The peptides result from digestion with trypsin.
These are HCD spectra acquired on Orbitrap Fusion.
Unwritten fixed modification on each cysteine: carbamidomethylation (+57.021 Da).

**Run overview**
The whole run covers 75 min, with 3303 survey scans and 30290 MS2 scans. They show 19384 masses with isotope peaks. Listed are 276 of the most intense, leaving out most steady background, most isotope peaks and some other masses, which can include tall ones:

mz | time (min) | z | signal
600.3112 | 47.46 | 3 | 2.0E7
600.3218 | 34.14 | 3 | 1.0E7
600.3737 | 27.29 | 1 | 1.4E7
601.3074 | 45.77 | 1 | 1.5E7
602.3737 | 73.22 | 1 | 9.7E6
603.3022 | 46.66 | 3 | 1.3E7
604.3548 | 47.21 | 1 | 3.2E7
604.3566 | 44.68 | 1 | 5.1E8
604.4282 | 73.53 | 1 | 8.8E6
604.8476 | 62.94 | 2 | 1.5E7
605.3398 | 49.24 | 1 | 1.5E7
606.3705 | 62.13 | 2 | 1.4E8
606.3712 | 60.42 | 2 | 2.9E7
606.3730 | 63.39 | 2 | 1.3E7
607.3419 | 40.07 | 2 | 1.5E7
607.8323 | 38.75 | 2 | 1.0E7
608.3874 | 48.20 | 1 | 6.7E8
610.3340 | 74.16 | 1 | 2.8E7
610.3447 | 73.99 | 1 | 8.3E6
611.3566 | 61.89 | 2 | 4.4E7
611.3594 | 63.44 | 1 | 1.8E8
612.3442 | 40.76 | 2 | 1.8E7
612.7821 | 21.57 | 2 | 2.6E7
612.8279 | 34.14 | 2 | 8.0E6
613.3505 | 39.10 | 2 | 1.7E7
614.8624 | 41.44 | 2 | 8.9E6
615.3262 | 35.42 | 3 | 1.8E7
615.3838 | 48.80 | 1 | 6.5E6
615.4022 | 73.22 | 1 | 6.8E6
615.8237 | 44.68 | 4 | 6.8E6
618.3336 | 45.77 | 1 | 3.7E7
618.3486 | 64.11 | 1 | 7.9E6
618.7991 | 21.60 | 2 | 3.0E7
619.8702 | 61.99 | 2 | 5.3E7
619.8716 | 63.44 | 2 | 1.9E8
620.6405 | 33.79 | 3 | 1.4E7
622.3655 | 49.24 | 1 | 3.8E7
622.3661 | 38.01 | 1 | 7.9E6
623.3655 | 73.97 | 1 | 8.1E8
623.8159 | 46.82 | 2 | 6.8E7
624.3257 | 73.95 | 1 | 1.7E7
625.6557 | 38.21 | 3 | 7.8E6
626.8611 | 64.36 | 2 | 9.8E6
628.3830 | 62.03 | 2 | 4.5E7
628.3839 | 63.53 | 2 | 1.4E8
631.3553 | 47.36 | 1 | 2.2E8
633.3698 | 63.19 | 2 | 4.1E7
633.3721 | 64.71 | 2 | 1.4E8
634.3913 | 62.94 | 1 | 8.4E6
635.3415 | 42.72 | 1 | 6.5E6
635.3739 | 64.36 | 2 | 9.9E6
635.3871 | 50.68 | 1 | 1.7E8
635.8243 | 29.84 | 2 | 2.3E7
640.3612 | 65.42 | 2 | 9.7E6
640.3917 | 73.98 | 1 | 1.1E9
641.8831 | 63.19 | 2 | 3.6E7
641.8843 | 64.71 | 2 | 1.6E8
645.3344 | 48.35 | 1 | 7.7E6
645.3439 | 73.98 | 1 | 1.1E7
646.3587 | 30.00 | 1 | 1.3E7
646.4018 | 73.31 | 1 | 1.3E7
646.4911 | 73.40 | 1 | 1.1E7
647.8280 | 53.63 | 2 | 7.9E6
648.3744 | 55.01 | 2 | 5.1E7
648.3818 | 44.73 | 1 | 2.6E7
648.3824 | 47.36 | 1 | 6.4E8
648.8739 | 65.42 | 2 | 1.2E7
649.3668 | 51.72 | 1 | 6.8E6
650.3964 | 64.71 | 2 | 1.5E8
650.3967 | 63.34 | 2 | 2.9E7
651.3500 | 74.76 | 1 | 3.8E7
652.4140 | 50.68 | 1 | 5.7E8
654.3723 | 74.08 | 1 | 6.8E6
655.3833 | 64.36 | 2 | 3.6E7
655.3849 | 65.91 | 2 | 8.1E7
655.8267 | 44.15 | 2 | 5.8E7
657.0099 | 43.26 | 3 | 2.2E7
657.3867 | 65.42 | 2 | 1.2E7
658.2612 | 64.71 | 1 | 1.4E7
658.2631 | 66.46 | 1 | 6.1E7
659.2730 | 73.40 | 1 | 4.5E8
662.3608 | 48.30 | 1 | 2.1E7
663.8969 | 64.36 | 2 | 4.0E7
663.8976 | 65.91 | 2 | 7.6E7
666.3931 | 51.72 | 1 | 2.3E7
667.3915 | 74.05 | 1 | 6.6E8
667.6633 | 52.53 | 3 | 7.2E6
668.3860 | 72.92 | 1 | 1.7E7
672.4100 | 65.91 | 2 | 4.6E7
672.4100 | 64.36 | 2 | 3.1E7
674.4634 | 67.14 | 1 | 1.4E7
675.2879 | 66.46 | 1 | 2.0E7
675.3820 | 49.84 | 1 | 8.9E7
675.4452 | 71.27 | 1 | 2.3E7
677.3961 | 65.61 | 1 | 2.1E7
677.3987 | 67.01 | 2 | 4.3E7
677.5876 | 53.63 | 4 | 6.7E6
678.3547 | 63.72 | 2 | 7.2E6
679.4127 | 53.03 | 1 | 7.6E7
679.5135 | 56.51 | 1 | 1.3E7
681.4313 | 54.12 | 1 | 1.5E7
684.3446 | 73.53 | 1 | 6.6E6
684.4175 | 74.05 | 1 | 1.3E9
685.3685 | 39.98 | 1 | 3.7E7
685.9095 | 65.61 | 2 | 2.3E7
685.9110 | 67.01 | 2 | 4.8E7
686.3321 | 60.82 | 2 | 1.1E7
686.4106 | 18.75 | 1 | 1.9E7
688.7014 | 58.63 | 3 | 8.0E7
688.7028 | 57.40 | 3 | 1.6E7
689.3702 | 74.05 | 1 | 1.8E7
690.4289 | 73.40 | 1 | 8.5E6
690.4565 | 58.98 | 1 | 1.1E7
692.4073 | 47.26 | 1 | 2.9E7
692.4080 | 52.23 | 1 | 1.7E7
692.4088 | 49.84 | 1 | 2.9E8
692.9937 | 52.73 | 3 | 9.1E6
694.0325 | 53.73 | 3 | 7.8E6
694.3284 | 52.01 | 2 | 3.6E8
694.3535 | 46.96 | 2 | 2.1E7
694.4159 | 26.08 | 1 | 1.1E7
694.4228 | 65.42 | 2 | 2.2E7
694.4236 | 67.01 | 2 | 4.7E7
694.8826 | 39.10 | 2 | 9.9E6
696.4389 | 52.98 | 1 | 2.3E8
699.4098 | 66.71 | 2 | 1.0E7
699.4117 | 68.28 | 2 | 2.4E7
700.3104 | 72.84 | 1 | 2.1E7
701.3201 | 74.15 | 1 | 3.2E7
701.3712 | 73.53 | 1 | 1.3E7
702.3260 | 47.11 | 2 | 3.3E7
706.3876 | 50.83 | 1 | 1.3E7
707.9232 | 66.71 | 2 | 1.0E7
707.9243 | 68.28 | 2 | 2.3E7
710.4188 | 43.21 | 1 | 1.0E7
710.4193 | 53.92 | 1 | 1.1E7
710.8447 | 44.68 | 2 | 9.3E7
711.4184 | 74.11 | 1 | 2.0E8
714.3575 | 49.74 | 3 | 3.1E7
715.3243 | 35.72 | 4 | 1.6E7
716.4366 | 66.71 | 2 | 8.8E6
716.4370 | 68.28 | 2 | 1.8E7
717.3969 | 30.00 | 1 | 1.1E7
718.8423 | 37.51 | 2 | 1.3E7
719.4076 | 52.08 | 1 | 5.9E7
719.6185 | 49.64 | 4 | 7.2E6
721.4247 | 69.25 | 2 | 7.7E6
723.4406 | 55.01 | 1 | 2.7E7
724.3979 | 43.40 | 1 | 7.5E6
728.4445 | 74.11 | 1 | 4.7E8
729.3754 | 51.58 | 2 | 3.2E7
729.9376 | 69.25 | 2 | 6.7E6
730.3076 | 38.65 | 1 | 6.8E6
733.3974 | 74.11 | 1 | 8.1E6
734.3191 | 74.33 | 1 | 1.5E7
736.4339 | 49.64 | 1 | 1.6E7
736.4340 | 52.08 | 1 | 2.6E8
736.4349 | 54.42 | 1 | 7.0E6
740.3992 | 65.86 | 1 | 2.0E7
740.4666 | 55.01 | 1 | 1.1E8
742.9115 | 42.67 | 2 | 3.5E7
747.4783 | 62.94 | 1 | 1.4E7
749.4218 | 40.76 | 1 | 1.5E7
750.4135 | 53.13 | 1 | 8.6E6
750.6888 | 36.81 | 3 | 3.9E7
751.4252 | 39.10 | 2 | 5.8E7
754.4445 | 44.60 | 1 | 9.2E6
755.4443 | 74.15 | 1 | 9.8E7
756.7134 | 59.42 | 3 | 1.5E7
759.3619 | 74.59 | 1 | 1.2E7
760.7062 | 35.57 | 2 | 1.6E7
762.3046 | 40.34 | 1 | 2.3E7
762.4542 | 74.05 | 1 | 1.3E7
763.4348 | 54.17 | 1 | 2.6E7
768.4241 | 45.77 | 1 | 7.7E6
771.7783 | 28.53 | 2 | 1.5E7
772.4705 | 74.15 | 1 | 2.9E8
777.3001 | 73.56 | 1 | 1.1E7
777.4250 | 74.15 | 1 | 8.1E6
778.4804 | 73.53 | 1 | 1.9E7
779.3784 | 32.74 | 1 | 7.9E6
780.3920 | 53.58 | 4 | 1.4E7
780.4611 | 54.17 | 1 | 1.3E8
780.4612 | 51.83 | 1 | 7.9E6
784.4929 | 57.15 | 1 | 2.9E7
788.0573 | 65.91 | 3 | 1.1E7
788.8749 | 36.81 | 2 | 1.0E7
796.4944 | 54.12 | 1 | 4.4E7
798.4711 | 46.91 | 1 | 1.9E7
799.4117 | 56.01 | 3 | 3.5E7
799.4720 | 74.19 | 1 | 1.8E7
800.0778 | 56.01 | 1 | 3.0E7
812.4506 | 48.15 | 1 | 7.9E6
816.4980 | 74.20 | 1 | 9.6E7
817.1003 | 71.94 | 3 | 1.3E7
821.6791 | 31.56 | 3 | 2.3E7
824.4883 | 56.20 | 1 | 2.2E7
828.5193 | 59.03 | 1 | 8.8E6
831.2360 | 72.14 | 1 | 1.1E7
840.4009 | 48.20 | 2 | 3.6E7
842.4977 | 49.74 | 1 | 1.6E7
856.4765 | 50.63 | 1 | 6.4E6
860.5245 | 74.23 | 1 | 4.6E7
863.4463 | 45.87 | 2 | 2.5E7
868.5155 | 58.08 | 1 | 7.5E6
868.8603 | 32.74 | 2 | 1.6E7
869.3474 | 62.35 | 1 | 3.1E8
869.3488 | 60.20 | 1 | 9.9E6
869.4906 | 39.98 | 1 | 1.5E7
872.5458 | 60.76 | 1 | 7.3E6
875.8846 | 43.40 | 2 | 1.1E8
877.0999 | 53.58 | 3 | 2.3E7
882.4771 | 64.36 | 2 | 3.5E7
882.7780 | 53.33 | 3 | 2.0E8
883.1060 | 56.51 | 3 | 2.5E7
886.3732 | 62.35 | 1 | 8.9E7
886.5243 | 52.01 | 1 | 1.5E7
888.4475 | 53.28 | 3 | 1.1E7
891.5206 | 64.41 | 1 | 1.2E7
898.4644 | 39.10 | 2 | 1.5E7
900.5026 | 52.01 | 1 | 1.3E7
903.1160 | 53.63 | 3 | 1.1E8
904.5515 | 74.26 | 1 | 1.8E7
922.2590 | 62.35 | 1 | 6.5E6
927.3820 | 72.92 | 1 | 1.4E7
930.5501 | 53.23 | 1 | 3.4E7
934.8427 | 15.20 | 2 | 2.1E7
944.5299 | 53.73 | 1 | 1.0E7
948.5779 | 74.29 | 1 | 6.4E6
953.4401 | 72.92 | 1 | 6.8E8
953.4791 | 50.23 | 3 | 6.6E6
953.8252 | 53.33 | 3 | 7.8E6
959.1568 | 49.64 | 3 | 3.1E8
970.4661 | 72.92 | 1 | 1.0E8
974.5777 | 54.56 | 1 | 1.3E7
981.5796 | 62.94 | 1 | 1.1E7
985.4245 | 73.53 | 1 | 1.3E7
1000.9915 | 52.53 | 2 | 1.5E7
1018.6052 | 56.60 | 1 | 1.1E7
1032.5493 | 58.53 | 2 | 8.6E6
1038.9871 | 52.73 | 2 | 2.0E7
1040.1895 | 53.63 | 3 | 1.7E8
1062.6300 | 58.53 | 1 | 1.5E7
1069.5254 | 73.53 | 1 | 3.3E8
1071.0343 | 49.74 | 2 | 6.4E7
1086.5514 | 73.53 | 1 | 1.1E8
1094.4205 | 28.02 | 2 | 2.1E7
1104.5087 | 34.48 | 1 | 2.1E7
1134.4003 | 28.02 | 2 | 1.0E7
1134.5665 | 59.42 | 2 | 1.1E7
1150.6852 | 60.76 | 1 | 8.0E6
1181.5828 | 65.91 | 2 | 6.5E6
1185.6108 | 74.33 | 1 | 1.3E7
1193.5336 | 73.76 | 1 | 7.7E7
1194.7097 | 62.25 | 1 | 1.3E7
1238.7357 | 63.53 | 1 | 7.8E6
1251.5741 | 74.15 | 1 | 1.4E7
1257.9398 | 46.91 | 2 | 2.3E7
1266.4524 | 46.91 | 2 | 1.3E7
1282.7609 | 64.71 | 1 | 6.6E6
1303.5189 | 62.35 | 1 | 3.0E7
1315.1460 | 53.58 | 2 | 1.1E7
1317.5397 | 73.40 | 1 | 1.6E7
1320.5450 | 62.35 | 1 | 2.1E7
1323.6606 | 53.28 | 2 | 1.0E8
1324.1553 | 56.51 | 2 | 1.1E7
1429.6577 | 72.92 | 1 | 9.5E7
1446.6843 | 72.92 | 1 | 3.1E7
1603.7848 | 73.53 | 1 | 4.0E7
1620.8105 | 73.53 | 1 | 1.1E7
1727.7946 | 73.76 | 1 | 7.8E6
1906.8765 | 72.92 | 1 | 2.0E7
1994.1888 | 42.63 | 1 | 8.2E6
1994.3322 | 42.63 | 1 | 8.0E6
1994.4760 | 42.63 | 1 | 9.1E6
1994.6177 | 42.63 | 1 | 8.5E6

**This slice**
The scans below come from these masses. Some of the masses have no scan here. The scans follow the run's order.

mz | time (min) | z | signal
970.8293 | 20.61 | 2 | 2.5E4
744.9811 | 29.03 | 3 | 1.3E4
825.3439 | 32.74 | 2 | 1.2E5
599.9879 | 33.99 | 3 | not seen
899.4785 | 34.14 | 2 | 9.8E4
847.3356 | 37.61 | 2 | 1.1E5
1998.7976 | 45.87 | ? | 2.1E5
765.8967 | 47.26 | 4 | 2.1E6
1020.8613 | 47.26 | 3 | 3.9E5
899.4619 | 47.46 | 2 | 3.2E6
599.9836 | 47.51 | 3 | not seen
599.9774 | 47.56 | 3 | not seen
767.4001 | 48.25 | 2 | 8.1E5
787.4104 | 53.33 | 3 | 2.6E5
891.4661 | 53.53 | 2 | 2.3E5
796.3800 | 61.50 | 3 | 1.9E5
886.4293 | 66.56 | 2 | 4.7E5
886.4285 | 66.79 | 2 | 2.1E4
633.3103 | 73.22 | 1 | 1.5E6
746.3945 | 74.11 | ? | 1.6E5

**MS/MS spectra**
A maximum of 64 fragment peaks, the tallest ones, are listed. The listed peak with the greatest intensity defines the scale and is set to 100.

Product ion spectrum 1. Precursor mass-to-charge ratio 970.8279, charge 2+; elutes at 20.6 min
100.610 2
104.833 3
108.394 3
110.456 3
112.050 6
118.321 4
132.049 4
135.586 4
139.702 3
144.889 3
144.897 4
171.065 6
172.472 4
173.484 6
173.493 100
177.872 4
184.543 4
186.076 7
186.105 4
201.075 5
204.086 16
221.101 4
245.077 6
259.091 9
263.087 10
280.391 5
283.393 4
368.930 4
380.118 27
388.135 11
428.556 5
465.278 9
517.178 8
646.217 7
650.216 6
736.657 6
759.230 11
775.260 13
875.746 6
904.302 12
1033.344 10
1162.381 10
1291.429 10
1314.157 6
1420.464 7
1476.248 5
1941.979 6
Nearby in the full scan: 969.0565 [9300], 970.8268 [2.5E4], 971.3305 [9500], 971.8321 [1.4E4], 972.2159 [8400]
Best match: EEEEEEEEEEEEEDE (0.99)
Ion assignments:
y2-H2O 245.08
b2 259.09
y2 263.09
b3 388.14
b4 517.18
b5 646.22
y5 650.22
b6 775.26
b7 904.30
b8 1033.34
b9 1162.38
b10 1291.43
b11 1420.46

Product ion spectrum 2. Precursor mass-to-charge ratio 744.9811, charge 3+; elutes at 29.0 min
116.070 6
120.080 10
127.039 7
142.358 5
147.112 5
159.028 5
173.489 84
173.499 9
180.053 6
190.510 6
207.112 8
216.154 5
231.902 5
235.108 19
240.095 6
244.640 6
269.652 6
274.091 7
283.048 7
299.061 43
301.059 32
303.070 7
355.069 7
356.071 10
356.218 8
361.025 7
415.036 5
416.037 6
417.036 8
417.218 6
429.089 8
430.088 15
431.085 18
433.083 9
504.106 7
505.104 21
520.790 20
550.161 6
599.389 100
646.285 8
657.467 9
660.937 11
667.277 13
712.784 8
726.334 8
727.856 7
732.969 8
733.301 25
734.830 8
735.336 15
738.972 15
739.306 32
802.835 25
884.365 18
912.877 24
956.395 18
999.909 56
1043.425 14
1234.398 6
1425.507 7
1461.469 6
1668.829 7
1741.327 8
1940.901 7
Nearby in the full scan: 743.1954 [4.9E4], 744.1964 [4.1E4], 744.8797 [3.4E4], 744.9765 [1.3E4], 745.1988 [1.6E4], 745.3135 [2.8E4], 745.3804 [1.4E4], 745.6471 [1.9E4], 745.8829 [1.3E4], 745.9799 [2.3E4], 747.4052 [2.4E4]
Best match: FSSSGYGGSDHTDFAANDGGQR (0.90)
Ion assignments:
immonium F 120.08
a2 207.11
b2 235.11
y4 417.22
y6 646.29
precursor-H2O+++ 738.97
precursor-NH3+++ 739.31
y16++ 802.84
y17++ 884.37
y18++ 912.88
y19++ 956.40
y20++ 999.91
y21++ 1043.43

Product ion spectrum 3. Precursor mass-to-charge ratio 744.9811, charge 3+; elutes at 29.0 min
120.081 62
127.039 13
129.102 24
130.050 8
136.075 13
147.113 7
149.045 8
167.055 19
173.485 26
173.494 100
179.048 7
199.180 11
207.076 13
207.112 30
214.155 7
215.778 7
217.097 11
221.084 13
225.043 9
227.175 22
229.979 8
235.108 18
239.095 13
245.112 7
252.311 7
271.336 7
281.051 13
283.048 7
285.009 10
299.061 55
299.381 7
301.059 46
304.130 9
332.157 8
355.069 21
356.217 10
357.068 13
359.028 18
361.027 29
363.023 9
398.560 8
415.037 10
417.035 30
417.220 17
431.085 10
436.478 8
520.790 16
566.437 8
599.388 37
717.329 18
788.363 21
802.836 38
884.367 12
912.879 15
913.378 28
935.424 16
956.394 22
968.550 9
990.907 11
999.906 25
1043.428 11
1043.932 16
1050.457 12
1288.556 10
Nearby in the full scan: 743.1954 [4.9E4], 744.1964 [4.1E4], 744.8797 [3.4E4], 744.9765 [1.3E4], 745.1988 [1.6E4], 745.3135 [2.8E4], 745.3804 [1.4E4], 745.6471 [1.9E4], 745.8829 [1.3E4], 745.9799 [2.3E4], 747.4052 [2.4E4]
Same precursor as scan 2 and at about the same time. Recurring here: scan 2's b2, y4, y16++, y17++, y18++, y19++, y20++ and y21++.
Best match: FSSSGYGGSDHTDFAANDGGQR (0.99)
Ion assignments:
immonium F 120.08
immonium Y 136.08
a2 207.11
b2-H2O 217.10
b2 235.11
b3-H2O 304.13
y4 417.22
y7 717.33
y8 788.36
y16++ 802.84
y17++ 884.37
y18++ 912.88
y18++ 13C 913.38
y9 935.42
y19++ 956.39
y20-H2O++ 990.91
y20++ 999.91
y21++ 1043.43
y21++ 13C 1043.93
y10 1050.46
y12 1288.56

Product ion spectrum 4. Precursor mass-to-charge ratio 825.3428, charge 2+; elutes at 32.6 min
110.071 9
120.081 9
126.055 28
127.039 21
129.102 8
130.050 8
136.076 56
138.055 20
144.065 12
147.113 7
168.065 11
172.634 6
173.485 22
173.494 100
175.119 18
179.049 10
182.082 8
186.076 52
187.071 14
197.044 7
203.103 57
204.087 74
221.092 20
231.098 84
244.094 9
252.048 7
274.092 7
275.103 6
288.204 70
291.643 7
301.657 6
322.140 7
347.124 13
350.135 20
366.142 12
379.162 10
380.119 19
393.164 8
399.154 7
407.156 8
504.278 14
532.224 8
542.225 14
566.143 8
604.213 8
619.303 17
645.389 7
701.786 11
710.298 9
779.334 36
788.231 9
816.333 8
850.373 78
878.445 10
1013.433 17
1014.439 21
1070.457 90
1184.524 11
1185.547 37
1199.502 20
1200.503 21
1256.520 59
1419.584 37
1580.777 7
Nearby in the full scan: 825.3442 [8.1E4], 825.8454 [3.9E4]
Best match: TEYGEGYACDTDLR (0.99)
Ion assignments:
immonium Y 136.08
y1 175.12
int GE 187.07
a2 203.10
int YG 221.09
b2 231.10
int GEG 244.09
y2 288.20
int EYG 350.14
int YGEG 407.16
y4 504.28
y5 619.30
y12-NH3++ 701.79
y12++ 710.30
y6 779.33
precursor-H2O++ 816.33
y7 850.37
y8 1013.43
y8 13C 1014.44
y9 1070.46
y10 1199.50
y10 13C 1200.50
y11 1256.52
y12 1419.58

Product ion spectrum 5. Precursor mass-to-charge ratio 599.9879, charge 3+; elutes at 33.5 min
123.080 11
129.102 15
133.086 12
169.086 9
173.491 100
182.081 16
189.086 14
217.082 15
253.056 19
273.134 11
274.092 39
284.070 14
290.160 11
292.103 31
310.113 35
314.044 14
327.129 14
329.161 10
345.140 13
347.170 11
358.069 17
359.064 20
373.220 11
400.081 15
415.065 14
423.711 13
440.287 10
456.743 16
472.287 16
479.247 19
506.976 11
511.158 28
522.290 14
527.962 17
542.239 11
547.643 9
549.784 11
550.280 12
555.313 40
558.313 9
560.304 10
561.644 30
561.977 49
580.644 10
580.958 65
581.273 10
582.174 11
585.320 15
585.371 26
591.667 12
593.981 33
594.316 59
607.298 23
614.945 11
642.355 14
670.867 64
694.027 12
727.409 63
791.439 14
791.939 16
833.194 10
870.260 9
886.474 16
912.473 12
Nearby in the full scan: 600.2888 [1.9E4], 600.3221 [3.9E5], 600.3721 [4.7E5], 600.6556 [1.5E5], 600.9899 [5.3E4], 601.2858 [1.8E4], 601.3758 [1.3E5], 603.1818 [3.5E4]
Best match: DTQLGSRKPDDLPLSR (0.99)
Ion assignments:
a2 189.09
b2 217.08
b3-H2O 327.13
b3 345.14
y8++ 456.74
y4 472.29
y14+++ 527.96
b10++ 549.78
y15+++ 561.64
y15+++ 13C 561.98
y5 585.37
precursor-H2O+++ 593.98
precursor-NH3+++ 594.32
b11++ 607.30
y11++ 642.36
y12++ 670.87
y13++ 727.41
y14++ 791.44
y14++ 13C 791.94
b8 886.47
y8 912.47

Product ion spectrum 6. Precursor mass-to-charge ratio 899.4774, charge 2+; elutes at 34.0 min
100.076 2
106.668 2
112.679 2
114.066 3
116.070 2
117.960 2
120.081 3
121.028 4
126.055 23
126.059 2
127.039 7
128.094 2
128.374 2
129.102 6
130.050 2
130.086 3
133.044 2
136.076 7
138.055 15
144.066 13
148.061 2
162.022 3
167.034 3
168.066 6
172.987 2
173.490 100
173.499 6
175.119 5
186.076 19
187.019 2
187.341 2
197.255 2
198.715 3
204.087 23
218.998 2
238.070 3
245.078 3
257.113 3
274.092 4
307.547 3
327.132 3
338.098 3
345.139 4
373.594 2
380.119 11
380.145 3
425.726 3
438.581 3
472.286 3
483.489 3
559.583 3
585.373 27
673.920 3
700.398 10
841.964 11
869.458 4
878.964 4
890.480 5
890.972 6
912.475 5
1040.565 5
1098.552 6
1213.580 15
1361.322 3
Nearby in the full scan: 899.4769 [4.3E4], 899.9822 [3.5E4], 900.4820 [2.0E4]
The same neutral mass as scan 5, in a different charge state. Shared peaks include that scan's b3, y4, y5 and y8.
Best match: DTQLGSRKPDDLPLSR (0.99)
Ion assignments:
y1 175.12
b3-H2O 327.13
b3 345.14
y4 472.29
y5 585.37
y6 700.40
y15++ 841.96
b8-NH3 869.46
precursor-H2O++ 890.48
precursor-NH3++ 890.97
y8 912.48
y9 1040.57
b10 1098.55
b11 1213.58

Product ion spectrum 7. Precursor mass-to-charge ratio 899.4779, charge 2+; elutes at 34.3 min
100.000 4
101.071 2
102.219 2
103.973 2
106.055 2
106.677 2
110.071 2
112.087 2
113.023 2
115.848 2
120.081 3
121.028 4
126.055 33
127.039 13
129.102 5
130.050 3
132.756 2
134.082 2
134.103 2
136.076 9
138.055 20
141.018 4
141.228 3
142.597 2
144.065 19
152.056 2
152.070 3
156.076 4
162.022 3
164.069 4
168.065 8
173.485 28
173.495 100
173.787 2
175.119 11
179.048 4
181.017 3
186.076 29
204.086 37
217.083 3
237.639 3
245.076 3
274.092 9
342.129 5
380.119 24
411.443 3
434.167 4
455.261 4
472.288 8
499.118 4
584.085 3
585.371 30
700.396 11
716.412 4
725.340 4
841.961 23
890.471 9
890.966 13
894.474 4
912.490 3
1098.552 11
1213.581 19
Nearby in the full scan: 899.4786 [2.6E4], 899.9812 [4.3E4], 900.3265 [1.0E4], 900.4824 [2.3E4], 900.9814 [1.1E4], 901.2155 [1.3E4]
Same neutral mass as scan 5, at another charge. Recurring here: scan 5's b2, y4 and y5.
Best match: DTQLGSRKPDDLPLSR (0.90)
Ion assignments:
immonium Q 101.07
immonium R-NH3 112.09
y1 175.12
b2 217.08
y4-NH3 455.26
y4 472.29
y5 585.37
y6 700.40
y15++ 841.96
precursor-H2O++ 890.47
precursor-NH3++ 890.97
y8-H2O 894.47
b10 1098.55
b11 1213.58

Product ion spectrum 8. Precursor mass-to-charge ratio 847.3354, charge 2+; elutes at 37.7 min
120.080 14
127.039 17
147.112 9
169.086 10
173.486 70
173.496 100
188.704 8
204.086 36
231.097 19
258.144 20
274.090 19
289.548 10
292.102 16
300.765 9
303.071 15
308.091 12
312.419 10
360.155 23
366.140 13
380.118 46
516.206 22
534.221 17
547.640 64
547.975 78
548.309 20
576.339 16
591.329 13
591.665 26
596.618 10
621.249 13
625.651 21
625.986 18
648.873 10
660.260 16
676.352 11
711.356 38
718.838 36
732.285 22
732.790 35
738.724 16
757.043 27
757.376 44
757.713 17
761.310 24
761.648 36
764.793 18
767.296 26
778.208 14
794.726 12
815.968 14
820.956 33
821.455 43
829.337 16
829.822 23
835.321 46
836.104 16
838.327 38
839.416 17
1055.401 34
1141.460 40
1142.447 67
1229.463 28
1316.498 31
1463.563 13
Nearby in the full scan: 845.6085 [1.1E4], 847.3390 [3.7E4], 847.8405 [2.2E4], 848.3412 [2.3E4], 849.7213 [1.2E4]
Best match: ETFSSSGYGGSDHTDF (0.90)
Ion assignments:
immonium F 120.08
b2 231.10
b3-H2O 360.16
b5-H2O 534.22
b6-H2O 621.25
y14++ 732.29
y14++ 13C 732.79
b15++ 764.79
y8 835.32
precursor-H2O++ 838.33
y10 1055.40
y11 1142.45
y12 1229.46
y13 1316.50
y14 1463.56

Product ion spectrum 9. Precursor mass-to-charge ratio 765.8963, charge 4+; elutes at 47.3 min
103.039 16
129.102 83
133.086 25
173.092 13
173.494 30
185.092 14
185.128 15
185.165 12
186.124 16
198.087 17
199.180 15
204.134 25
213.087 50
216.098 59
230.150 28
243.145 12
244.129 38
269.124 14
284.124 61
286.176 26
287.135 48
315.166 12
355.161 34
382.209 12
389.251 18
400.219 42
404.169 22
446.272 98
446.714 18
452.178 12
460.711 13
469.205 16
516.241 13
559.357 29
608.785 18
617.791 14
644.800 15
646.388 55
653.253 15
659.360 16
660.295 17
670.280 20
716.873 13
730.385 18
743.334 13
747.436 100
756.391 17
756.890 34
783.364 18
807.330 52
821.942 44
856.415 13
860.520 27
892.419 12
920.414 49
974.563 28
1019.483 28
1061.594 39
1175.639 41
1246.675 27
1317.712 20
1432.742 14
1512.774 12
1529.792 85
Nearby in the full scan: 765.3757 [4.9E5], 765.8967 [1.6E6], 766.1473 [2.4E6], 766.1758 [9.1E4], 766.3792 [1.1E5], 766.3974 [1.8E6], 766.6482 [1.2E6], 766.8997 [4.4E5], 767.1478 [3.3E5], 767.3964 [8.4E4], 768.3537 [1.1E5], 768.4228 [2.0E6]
Best match: TKNGDSGM(ox)LVNTALLPDAANSNITSIGGKGK (0.99)
Ion assignments:
y1-H2O 129.10
int TA 173.09
int PD-CO 185.09
int AL 185.13
y2-H2O 186.12
int NT-H2O 198.09
y2 204.13
int PD 213.09
int NT 216.10
b2 230.15
int KN 243.15
int NTA-H2O 269.12
int PDA 284.12
int TAL 286.18
int NTA 287.14
int VNT 315.17
int PDAA 355.16
y4 389.25
int NTAL 400.22
b8++ 404.17
y5 446.27
b9++ 460.71
int PDAAN 469.21
b5 516.24
y6 559.36
b12-H2O++ 608.79
b12++ 617.79
b13-NH3++ 644.80
y7 646.39
y14++ 659.36
b7 660.30
y15++ 716.87
b8-CH4SO 743.33
y8 747.44
y16-H2O++ 756.39
y16-NH3++ 756.89
b8 807.33
y17++ 821.94
b9-CH4SO 856.42
y9 860.52
a9 892.42
b9 920.41
y10 974.56
b10 1019.48
y11 1061.59
y12 1175.64
y13 1246.68
y14 1317.71
y15 1432.74
y16-NH3 1512.77
y16 1529.79

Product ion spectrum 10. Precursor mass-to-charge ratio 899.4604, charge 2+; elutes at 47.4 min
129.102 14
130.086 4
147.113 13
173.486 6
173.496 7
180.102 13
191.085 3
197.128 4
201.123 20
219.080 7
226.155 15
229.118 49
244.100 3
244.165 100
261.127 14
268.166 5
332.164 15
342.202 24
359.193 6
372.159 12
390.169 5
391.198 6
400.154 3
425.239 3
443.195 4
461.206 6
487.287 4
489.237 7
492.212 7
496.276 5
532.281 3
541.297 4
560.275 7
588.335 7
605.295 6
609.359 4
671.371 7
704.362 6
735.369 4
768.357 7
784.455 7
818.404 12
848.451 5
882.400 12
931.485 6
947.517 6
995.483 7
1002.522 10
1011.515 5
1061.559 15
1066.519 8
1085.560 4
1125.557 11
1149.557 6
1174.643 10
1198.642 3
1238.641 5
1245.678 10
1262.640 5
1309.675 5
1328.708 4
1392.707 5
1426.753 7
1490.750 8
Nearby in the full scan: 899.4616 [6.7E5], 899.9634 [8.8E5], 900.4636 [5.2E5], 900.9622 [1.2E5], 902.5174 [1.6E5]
Best match: VELM(ox)ALNYLM(ox)TKDPK (0.99)
Ion assignments:
y1-H2O 129.10
y1-NH3 130.09
y1 147.11
int M(ox)A-CO 191.09
a2 201.12
int M(ox)A 219.08
y2-H2O 226.16
b2 229.12
y2 244.17
int LM(ox) 261.13
int LM(ox)A 332.16
b3 342.20
y3 359.19
int ELM(ox)-H2O 372.16
int ELM(ox) 390.17
int LNY 391.20
b4-CH4SO 425.24
int ELM(ox)A 461.21
y4 487.29
b4 489.24
int M(ox)TKD 492.21
b5-CH4SO 496.28
a5 532.28
b5 560.28
y5 588.34
b6-CH4SO 609.36
y6-CH4SO 671.37
y6 735.37
y7-CH4SO 784.46
y7 848.45
y8-CH4SO 947.52
y8 1011.52
y9-CH4SO 1061.56
y9 1125.56
y10-CH4SO 1174.64
y10 1238.64
y11-CH4SO 1245.68
y11 1309.68
b13-CH4SO 1490.75

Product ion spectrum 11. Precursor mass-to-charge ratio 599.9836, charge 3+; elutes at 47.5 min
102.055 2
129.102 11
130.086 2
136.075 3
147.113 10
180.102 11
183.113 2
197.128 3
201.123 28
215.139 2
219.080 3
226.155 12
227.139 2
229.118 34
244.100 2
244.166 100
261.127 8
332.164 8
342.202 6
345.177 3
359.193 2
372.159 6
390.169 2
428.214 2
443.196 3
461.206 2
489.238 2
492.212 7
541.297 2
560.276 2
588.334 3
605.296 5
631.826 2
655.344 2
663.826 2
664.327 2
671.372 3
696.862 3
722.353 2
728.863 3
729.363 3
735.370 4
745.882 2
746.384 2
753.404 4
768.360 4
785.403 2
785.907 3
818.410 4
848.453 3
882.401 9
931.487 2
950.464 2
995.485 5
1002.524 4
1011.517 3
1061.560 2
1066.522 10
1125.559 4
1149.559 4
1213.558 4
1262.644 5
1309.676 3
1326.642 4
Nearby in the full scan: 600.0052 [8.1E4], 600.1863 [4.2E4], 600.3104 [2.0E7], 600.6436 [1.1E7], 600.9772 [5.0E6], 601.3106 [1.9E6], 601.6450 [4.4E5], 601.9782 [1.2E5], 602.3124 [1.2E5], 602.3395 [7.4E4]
The same neutral mass as scan 10, at another charge and at about the same time. The peaks in common include that scan's y2, y3, y5, y6, y7, y8, y9 and y11.
Best match: VELM(ox)ALNYLM(ox)TKDPK (0.90)
Ion assignments:
immonium E 102.06
y1-H2O 129.10
y1-NH3 130.09
immonium Y 136.08
y1 147.11
y3++ 180.10
a2 201.12
int M(ox)A 219.08
y2-H2O 226.16
y2-NH3 227.14
b2 229.12
y2 244.17
int LM(ox) 261.13
int LM(ox)A 332.16
b3 342.20
int TKD 345.18
y3 359.19
int ELM(ox)-H2O 372.16
int ELM(ox) 390.17
int ELM(ox)A 461.21
b4 489.24
int M(ox)TKD 492.21
b5 560.28
y5 588.33
y11++ 655.34
y6-CH4SO 671.37
y12-CH4SO++ 696.86
y12++ 728.86
y12++ 13C 729.36
y6 735.37
y13-CH4SO++ 753.40
y13++ 785.40
y13++ 13C 785.91
y7 848.45
b8 950.46
y8 1011.52
y9-CH4SO 1061.56
y9 1125.56
y11 1309.68

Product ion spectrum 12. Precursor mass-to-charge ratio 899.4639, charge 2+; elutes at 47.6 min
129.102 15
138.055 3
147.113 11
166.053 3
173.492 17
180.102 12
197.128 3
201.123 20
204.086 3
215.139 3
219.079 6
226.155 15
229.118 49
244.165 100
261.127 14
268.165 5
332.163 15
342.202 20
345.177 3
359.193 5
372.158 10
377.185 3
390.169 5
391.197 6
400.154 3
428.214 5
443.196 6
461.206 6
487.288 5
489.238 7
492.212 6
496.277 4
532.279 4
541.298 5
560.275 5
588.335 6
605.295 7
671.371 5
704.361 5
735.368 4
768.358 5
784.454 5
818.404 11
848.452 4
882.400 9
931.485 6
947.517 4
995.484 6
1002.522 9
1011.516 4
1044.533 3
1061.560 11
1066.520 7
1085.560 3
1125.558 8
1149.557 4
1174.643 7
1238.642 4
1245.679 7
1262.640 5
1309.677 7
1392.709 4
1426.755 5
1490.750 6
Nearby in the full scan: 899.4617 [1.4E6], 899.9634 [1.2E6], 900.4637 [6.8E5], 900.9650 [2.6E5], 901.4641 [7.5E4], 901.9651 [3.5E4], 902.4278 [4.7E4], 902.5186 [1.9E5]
Same precursor as scan 10 and at about the same time. Shared peaks include that scan's y4, y5, y6, y7, y8, y9, y10 and y11.
Best match: VELM(ox)ALNYLM(ox)TKDPK (0.99)
Ion assignments:
y1-H2O 129.10
y1 147.11
a2 201.12
int M(ox)A 219.08
y2-H2O 226.16
b2 229.12
y2 244.17
int LM(ox) 261.13
int LM(ox)A 332.16
b3 342.20
int TKD 345.18
y3 359.19
int ELM(ox)-H2O 372.16
int M(ox)TK 377.19
int ELM(ox) 390.17
int LNY 391.20
int ELM(ox)A 461.21
y4 487.29
b4 489.24
int M(ox)TKD 492.21
b5-CH4SO 496.28
a5 532.28
b5 560.28
y5 588.34
y6-CH4SO 671.37
y6 735.37
y7-CH4SO 784.45
y7 848.45
y8-CH4SO 947.52
y8 1011.52
y9-CH4SO 1061.56
y9 1125.56
y10-CH4SO 1174.64
y10 1238.64
y11-CH4SO 1245.68
y11 1309.68
y12-CH4SO 1392.71
b13-CH4SO 1490.75

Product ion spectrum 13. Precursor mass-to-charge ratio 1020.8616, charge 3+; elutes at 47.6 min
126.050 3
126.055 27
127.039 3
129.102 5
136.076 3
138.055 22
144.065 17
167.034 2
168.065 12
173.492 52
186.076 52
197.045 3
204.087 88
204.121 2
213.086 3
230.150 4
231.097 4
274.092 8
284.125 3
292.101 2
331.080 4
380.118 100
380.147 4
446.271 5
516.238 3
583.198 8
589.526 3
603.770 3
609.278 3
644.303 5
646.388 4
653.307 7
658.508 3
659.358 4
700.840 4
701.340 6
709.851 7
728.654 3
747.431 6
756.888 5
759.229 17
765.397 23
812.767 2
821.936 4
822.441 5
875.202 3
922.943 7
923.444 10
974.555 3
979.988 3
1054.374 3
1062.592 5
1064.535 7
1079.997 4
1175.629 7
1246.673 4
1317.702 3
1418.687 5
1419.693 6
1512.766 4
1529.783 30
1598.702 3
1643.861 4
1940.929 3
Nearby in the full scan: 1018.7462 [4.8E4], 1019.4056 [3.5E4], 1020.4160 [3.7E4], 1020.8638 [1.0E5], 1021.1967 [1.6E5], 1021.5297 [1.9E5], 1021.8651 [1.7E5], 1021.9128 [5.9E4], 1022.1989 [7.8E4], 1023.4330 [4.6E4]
The same neutral mass as scan 9, in a different charge state and at about the same time. Recurring here: that scan's y8, y10, y12, y13, y14, y14++, y16 and y17++.
Best match: TKNGDSGM(ox)LVNTALLPDAANSNITSIGGKGK (0.90)
Ion assignments:
y1-H2O 129.10
b2 230.15
int PDA 284.13
y5 446.27
b5 516.24
b12-NH3++ 609.28
b13-H2O++ 644.30
y7 646.39
b13++ 653.31
y14++ 659.36
b14-H2O++ 700.84
b14-NH3++ 701.34
b14++ 709.85
y8 747.43
y16-NH3++ 756.89
y16++ 765.40
y17++ 821.94
y17++ 13C 822.44
y10 974.56
y12 1175.63
y13 1246.67
y14 1317.70
b14 1418.69
b14 13C 1419.69
y16-NH3 1512.77
y16 1529.78

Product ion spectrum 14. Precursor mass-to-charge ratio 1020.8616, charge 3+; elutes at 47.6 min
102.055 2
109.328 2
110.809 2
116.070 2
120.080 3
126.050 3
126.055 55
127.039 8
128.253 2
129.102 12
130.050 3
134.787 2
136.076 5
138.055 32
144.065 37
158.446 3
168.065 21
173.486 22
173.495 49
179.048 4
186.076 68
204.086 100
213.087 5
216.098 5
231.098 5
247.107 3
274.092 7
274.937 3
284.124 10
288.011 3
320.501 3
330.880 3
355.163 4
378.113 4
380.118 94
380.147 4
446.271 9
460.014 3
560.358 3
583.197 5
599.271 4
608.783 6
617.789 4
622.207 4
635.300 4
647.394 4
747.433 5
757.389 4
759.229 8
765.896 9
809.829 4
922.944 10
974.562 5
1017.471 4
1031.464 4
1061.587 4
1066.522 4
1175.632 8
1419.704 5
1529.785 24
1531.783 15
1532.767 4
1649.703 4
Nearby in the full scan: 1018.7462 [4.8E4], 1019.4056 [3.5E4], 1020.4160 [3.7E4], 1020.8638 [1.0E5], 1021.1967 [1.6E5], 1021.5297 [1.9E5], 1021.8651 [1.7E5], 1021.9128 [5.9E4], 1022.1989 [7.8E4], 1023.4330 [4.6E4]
The same precursor as scan 13 and at about the same time. The peaks in common include that scan's y5, y8, y10, y12 and y16.
Best match: TKNGDSGM(ox)LVNTALLPDAANSNITSIGGKGK (0.60)
Ion assignments:
y1-H2O 129.10
y5 446.27
b12-H2O++ 608.78
b12++ 617.79
y8 747.43
b15-H2O++ 757.39
y10 974.56
y11 1061.59
y12 1175.63
y16 1529.79
b15 1531.78

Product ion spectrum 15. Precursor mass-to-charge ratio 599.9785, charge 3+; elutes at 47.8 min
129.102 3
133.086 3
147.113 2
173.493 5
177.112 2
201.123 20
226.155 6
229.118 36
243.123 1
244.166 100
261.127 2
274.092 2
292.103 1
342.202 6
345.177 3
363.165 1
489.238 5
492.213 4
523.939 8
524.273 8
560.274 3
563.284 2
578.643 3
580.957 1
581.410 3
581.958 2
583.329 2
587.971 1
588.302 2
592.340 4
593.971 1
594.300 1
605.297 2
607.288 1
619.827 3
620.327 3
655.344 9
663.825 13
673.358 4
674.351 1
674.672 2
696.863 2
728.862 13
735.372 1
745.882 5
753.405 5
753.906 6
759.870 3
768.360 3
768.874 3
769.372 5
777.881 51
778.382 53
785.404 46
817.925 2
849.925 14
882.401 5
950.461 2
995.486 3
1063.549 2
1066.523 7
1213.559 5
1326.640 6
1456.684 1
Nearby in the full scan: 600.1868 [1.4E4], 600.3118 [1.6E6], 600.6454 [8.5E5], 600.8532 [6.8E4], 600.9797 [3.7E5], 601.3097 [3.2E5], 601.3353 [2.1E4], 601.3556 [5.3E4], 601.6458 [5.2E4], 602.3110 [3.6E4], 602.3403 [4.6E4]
Same neutral mass as scan 12, at another charge and at about the same time. Shared peaks include that scan's b2, b3, b4, b5, y1, y2 and y6.
Best match: VELM(ox)ALNYLM(ox)TKDPK (0.99)
Ion assignments:
y1-H2O 129.10
y1 147.11
a2 201.12
y2-H2O 226.16
b2 229.12
y2 244.17
int LM(ox) 261.13
b3 342.20
int TKD 345.18
b4 489.24
int M(ox)TKD 492.21
y13+++ 523.94
y13+++ 13C 524.27
b5 560.27
y9++ 563.28
precursor-CH4SO+++ 578.64
precursor-H2O+++ 593.97
precursor-NH3+++ 594.30
y10++ 619.83
y10++ 13C 620.33
y11++ 655.34
b6 673.36
y12-CH4SO++ 696.86
y12++ 728.86
y6 735.37
y13-CH4SO++ 753.41
y13-CH4SO++ 13C 753.91
b13-H2O++ 768.87
b13-NH3++ 769.37
b13++ 777.88
b13++ 13C 778.38
y13++ 785.40
y14-CH4SO++ 817.93
y14++ 849.93
b8 950.46
b9 1063.55

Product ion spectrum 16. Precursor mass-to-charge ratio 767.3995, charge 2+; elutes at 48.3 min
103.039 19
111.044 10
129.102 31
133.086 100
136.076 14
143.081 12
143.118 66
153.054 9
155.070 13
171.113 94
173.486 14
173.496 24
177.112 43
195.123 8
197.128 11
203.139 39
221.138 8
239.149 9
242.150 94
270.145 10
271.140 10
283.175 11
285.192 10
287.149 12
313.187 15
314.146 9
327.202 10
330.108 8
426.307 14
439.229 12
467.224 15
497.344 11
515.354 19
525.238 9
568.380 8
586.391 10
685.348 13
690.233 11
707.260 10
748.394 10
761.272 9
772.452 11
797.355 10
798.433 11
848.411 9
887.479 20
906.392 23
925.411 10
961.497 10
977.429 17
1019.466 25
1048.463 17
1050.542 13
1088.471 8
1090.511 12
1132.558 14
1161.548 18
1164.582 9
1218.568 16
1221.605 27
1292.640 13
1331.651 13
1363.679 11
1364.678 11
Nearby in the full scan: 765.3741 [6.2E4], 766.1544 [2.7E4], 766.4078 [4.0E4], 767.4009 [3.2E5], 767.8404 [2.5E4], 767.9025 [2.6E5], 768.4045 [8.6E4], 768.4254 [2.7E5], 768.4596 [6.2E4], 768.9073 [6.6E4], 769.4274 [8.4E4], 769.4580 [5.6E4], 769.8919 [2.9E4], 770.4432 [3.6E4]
Best match: AVAAGNYDDAAKALLA (0.99)
Ion assignments:
immonium Y 136.08
int AA 143.08
a2 143.12
b2 171.11
y2 203.14
b3 242.15
a4 285.19
b4 313.19
int AAGN 314.15
int KALL 426.31
b6-NH3 467.22
y5 515.35
y6 586.39
y8 772.45
y9 887.48
y10 1050.54
y11 1164.58
b13 1218.57
y12 1221.61
y13 1292.64
b14 1331.65
y14 1363.68
y14 13C 1364.68

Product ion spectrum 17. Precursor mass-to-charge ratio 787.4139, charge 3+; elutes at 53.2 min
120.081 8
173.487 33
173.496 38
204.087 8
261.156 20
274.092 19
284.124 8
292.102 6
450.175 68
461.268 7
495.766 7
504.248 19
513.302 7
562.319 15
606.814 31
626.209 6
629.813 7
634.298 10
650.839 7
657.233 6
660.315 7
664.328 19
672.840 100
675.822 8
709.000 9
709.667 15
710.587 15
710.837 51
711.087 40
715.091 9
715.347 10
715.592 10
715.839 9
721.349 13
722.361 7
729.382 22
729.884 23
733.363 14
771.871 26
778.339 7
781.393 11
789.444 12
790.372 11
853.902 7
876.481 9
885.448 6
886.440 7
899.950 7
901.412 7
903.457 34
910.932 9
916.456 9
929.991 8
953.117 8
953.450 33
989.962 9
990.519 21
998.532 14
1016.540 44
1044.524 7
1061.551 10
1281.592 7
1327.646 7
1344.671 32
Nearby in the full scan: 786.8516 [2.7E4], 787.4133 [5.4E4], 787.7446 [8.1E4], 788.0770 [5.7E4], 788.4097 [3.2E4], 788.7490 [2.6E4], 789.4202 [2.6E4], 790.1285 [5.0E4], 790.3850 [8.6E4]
Best match: SGM(ox)LVNTALLPDAANSNITSIGGK (0.90)
Ion assignments:
y3 261.16
int PDA 284.12
y5 461.27
y10++ 495.77
b5 504.25
y6 562.32
y14-NH3++ 664.33
y14++ 672.84
y15++ 729.38
y15++ 13C 729.88
y8 789.44
b8 790.37
y9 876.48
b9-H2O 885.45
b9-NH3 886.44
b9 903.46
y10 990.52
b10-H2O 998.53
b10 1016.54
y11-NH3 1044.52
y11 1061.55
y14-NH3 1327.65
y14 1344.67

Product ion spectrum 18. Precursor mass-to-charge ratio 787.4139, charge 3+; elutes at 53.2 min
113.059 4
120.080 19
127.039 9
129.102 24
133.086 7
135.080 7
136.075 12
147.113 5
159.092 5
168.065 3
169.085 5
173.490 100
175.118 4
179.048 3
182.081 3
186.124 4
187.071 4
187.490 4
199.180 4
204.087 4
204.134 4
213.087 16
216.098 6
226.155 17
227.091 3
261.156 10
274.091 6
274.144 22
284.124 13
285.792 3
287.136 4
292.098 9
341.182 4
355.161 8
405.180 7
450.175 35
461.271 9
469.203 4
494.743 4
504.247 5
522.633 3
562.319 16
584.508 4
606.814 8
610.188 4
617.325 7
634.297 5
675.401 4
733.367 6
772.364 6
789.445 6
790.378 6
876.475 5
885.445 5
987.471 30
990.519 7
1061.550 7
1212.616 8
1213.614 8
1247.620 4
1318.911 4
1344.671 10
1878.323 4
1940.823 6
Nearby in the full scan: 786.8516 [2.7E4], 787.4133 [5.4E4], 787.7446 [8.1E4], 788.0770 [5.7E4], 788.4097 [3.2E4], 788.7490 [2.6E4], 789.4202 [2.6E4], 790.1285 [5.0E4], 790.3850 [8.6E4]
The same precursor as scan 17 and at about the same time. Shared peaks include that scan's y3, y5, y6, y8, y9, y10, y11 and y14.
Best match: SGM(ox)LVNTALLPDAANSNITSIGGK (0.99)
Ion assignments:
y1-H2O 129.10
y1 147.11
y2-H2O 186.12
y2 204.13
y3 261.16
int PDA 284.12
int NTA 287.14
b3 292.10
b4-CH4SO 341.18
int PDAA 355.16
b4 405.18
y5 461.27
int PDAAN 469.20
b5 504.25
y6 562.32
y7 675.40
b8-H2O 772.36
y8 789.45
b8 790.38
y9 876.48
b9-H2O 885.45
y10 990.52
y11 1061.55
y13 1247.62
y14 1344.67

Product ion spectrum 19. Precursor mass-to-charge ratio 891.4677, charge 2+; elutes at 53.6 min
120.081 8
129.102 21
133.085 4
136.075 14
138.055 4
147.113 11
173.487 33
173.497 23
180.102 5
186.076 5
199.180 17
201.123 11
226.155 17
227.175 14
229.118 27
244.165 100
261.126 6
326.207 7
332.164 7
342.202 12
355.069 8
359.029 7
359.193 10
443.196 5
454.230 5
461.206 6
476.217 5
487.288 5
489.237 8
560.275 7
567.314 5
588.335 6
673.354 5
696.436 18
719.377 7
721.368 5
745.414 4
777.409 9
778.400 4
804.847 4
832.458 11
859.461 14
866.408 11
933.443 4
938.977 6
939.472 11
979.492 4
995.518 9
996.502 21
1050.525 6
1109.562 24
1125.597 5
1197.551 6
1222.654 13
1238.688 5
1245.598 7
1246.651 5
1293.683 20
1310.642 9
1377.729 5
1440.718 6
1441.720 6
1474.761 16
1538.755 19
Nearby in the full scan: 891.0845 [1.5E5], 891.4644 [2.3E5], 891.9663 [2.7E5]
Against scan 10, the neutral mass is about 15.99 Da lighter. Recurring here: that scan's b3, b4, b5, y1, y2, y3, y4 and y5. Moved by the same mass: scan 10's y6 to 719.38, y7 to 832.46, y8 to 995.52, y9 to 1109.56, y10 to 1222.65.
Best match: VELM(ox)ALNYLMTKDPK (0.99)
Ion assignments:
y1-H2O 129.10
immonium Y 136.08
y1 147.11
a2 201.12
y2-H2O 226.16
b2 229.12
y2 244.17
int LM(ox) 261.13
int LM(ox)A 332.16
b3 342.20
y3 359.19
int ELM(ox)A 461.21
int MTKD 476.22
y4 487.29
b4 489.24
b5 560.28
y5 588.34
b6 673.35
y6 719.38
y13++ 777.41
y7 832.46
precursor-CH4SO++ 859.46
b8-NH3 933.44
y8 995.52
y9 1109.56
y10 1222.65
y11 1293.68
y12 1440.72
y12 13C 1441.72
b13-CH4SO 1474.76
b13 1538.76

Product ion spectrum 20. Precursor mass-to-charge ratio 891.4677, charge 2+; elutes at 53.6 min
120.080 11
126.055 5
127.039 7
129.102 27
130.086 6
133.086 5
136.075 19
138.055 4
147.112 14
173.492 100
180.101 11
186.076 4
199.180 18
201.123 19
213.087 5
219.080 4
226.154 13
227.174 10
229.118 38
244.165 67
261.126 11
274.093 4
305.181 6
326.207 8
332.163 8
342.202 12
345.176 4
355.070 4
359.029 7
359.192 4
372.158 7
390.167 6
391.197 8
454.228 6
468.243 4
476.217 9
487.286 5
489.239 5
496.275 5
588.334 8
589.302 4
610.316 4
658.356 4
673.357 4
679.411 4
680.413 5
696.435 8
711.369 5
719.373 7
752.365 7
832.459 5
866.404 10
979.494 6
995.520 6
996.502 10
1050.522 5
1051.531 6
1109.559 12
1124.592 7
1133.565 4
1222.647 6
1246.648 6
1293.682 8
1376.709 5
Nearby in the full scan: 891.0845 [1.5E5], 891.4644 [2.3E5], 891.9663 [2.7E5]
The same precursor as scan 19 and at about the same time. The peaks in common include scan 19's y4, y5, y6, y7, y8, y9, y10 and y11.
Best match: VELM(ox)ALNYLMTKDPK (0.99)
Ion assignments:
y1-H2O 129.10
y1-NH3 130.09
immonium Y 136.08
y1 147.11
a2 201.12
y2-H2O 226.15
b2 229.12
y2 244.17
int LM(ox)A 332.16
b3 342.20
int TKD 345.18
y3 359.19
int ELM(ox)-H2O 372.16
int ELM(ox) 390.17
int LNY 391.20
int MTKD 476.22
y4 487.29
b4 489.24
b5-CH4SO 496.28
y5 588.33
b6 673.36
y6 719.37
y7 832.46
y8 995.52
y9 1109.56
y10 1222.65
y11 1293.68

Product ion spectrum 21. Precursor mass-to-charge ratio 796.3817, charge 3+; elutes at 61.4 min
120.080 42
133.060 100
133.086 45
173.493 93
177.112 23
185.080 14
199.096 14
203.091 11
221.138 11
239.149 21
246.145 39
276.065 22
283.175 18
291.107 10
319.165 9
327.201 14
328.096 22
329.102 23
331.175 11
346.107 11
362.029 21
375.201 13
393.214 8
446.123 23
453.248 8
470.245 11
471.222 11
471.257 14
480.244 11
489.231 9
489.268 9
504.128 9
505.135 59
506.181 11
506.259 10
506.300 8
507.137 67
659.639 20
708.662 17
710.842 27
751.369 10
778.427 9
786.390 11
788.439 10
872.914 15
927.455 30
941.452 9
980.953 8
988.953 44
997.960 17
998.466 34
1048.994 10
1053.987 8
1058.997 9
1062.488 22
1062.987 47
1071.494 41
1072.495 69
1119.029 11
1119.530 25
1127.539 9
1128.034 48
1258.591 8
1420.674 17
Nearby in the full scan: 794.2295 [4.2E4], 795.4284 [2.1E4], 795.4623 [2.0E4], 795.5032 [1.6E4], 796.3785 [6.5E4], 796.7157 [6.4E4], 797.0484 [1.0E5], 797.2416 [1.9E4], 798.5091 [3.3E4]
Best match: TGWGPESVIAEM(ox)KVNEYSFLN (0.90)
Ion assignments:
immonium F 120.08
y1 133.06
y2 246.15
y3-H2O 375.20
y3 393.21
int KVNE 471.26
y4 480.24
b14++ 751.37
b16++ 872.91
b9 927.46
b18-H2O++ 988.95
b18++ 997.96
b18++ 13C 998.47
b19-H2O++ 1062.49
b19-NH3++ 1062.99
b19++ 1071.49
b20-H2O++ 1119.03
b20-NH3++ 1119.53
b11 1127.54
b20++ 1128.03

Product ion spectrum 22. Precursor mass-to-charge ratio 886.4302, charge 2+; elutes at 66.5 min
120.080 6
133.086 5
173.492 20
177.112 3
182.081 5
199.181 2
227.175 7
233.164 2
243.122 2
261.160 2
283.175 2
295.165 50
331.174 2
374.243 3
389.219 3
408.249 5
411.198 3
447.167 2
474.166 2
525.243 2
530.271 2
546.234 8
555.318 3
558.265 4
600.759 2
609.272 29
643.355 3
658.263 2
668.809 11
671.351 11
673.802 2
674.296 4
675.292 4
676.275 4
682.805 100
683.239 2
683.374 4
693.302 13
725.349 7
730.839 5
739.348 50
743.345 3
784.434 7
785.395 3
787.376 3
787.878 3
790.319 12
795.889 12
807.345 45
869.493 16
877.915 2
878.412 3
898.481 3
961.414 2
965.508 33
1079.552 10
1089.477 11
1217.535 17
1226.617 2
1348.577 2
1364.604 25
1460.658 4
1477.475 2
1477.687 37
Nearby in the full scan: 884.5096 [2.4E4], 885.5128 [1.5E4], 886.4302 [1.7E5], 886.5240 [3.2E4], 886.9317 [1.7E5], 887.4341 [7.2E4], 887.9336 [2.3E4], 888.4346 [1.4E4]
Best match: M(ox)GAGNVFNPGQQFILY (0.99)
Ion assignments:
immonium F 120.08
y1 182.08
int IL-CO 199.18
int IL 227.18
int FI-CO 233.16
int FI 261.16
y2 295.17
int FIL 374.24
int QFI 389.22
y3 408.25
int PGQQ 411.20
b5 447.17
b6 546.23
y4 555.32
int PGQQF 558.27
int PGQQFI 671.35
b7-H2O 675.29
b7-NH3 676.28
y5 683.37
b7 693.30
b8-CH4SO 743.35
b8-NH3 790.32
b8 807.35
precursor-NH3++ 877.92
precursor-NH3++ 13C 878.41
b10 961.41
y8 965.51
y9 1079.55
b11 1089.48
b12 1217.54
y10 1226.62
b13 1364.60
b14-NH3 1460.66
b14 1477.69

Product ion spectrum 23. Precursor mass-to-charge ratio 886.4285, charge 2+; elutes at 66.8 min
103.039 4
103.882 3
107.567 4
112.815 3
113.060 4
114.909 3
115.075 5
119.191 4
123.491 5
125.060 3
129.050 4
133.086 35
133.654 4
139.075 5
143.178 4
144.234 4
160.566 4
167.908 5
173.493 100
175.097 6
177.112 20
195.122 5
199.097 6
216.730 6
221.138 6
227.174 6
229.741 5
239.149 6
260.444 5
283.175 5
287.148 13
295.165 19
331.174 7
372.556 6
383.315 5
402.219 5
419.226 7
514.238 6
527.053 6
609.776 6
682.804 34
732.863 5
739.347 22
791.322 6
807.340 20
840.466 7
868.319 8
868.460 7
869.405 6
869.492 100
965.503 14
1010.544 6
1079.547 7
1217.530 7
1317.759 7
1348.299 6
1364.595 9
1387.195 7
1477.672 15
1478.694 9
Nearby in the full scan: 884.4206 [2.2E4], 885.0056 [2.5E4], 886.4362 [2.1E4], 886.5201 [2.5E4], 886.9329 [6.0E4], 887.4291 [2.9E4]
Same precursor as scan 22 and at about the same time. Recurring here: that scan's b8, b12, b13, b14, y2, y8 and y9.
Best match: M(ox)GAGNVFNPGQQFILY (0.90)
Ion assignments:
y2 295.17
b8 807.34
y7 868.46
y8 965.50
y9 1079.55
b12 1217.53
b13 1364.60
b14 1477.67

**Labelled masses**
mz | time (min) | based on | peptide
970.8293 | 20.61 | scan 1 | EEEEEEEEEEEEEDE
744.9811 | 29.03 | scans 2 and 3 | FSSSGYGGSDHTDFAANDGGQR
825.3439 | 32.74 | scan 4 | TEYGEGYACDTDLR
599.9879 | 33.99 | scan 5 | DTQLGSRKPDDLPLSR
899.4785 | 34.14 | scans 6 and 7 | DTQLGSRKPDDLPLSR
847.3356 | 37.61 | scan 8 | ETFSSSGYGGSDHTDF
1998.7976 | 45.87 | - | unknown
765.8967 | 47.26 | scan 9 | TKNGDSGM(ox)LVNTALLPDAANSNITSIGGKGK
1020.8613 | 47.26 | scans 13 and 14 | TKNGDSGM(ox)LVNTALLPDAANSNITSIGGKGK
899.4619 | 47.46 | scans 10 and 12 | VELM(ox)ALNYLM(ox)TKDPK
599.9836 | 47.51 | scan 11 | VELM(ox)ALNYLM(ox)TKDPK
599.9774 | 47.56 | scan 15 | VELM(ox)ALNYLM(ox)TKDPK
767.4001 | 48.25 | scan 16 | AVAAGNYDDAAKALLA
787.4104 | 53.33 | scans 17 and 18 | SGM(ox)LVNTALLPDAANSNITSIGGK
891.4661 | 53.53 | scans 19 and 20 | VELM(ox)ALNYLMTKDPK
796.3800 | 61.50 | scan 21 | TGWGPESVIAEM(ox)KVNEYSFLN
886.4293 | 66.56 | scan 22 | M(ox)GAGNVFNPGQQFILY
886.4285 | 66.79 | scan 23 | M(ox)GAGNVFNPGQQFILY
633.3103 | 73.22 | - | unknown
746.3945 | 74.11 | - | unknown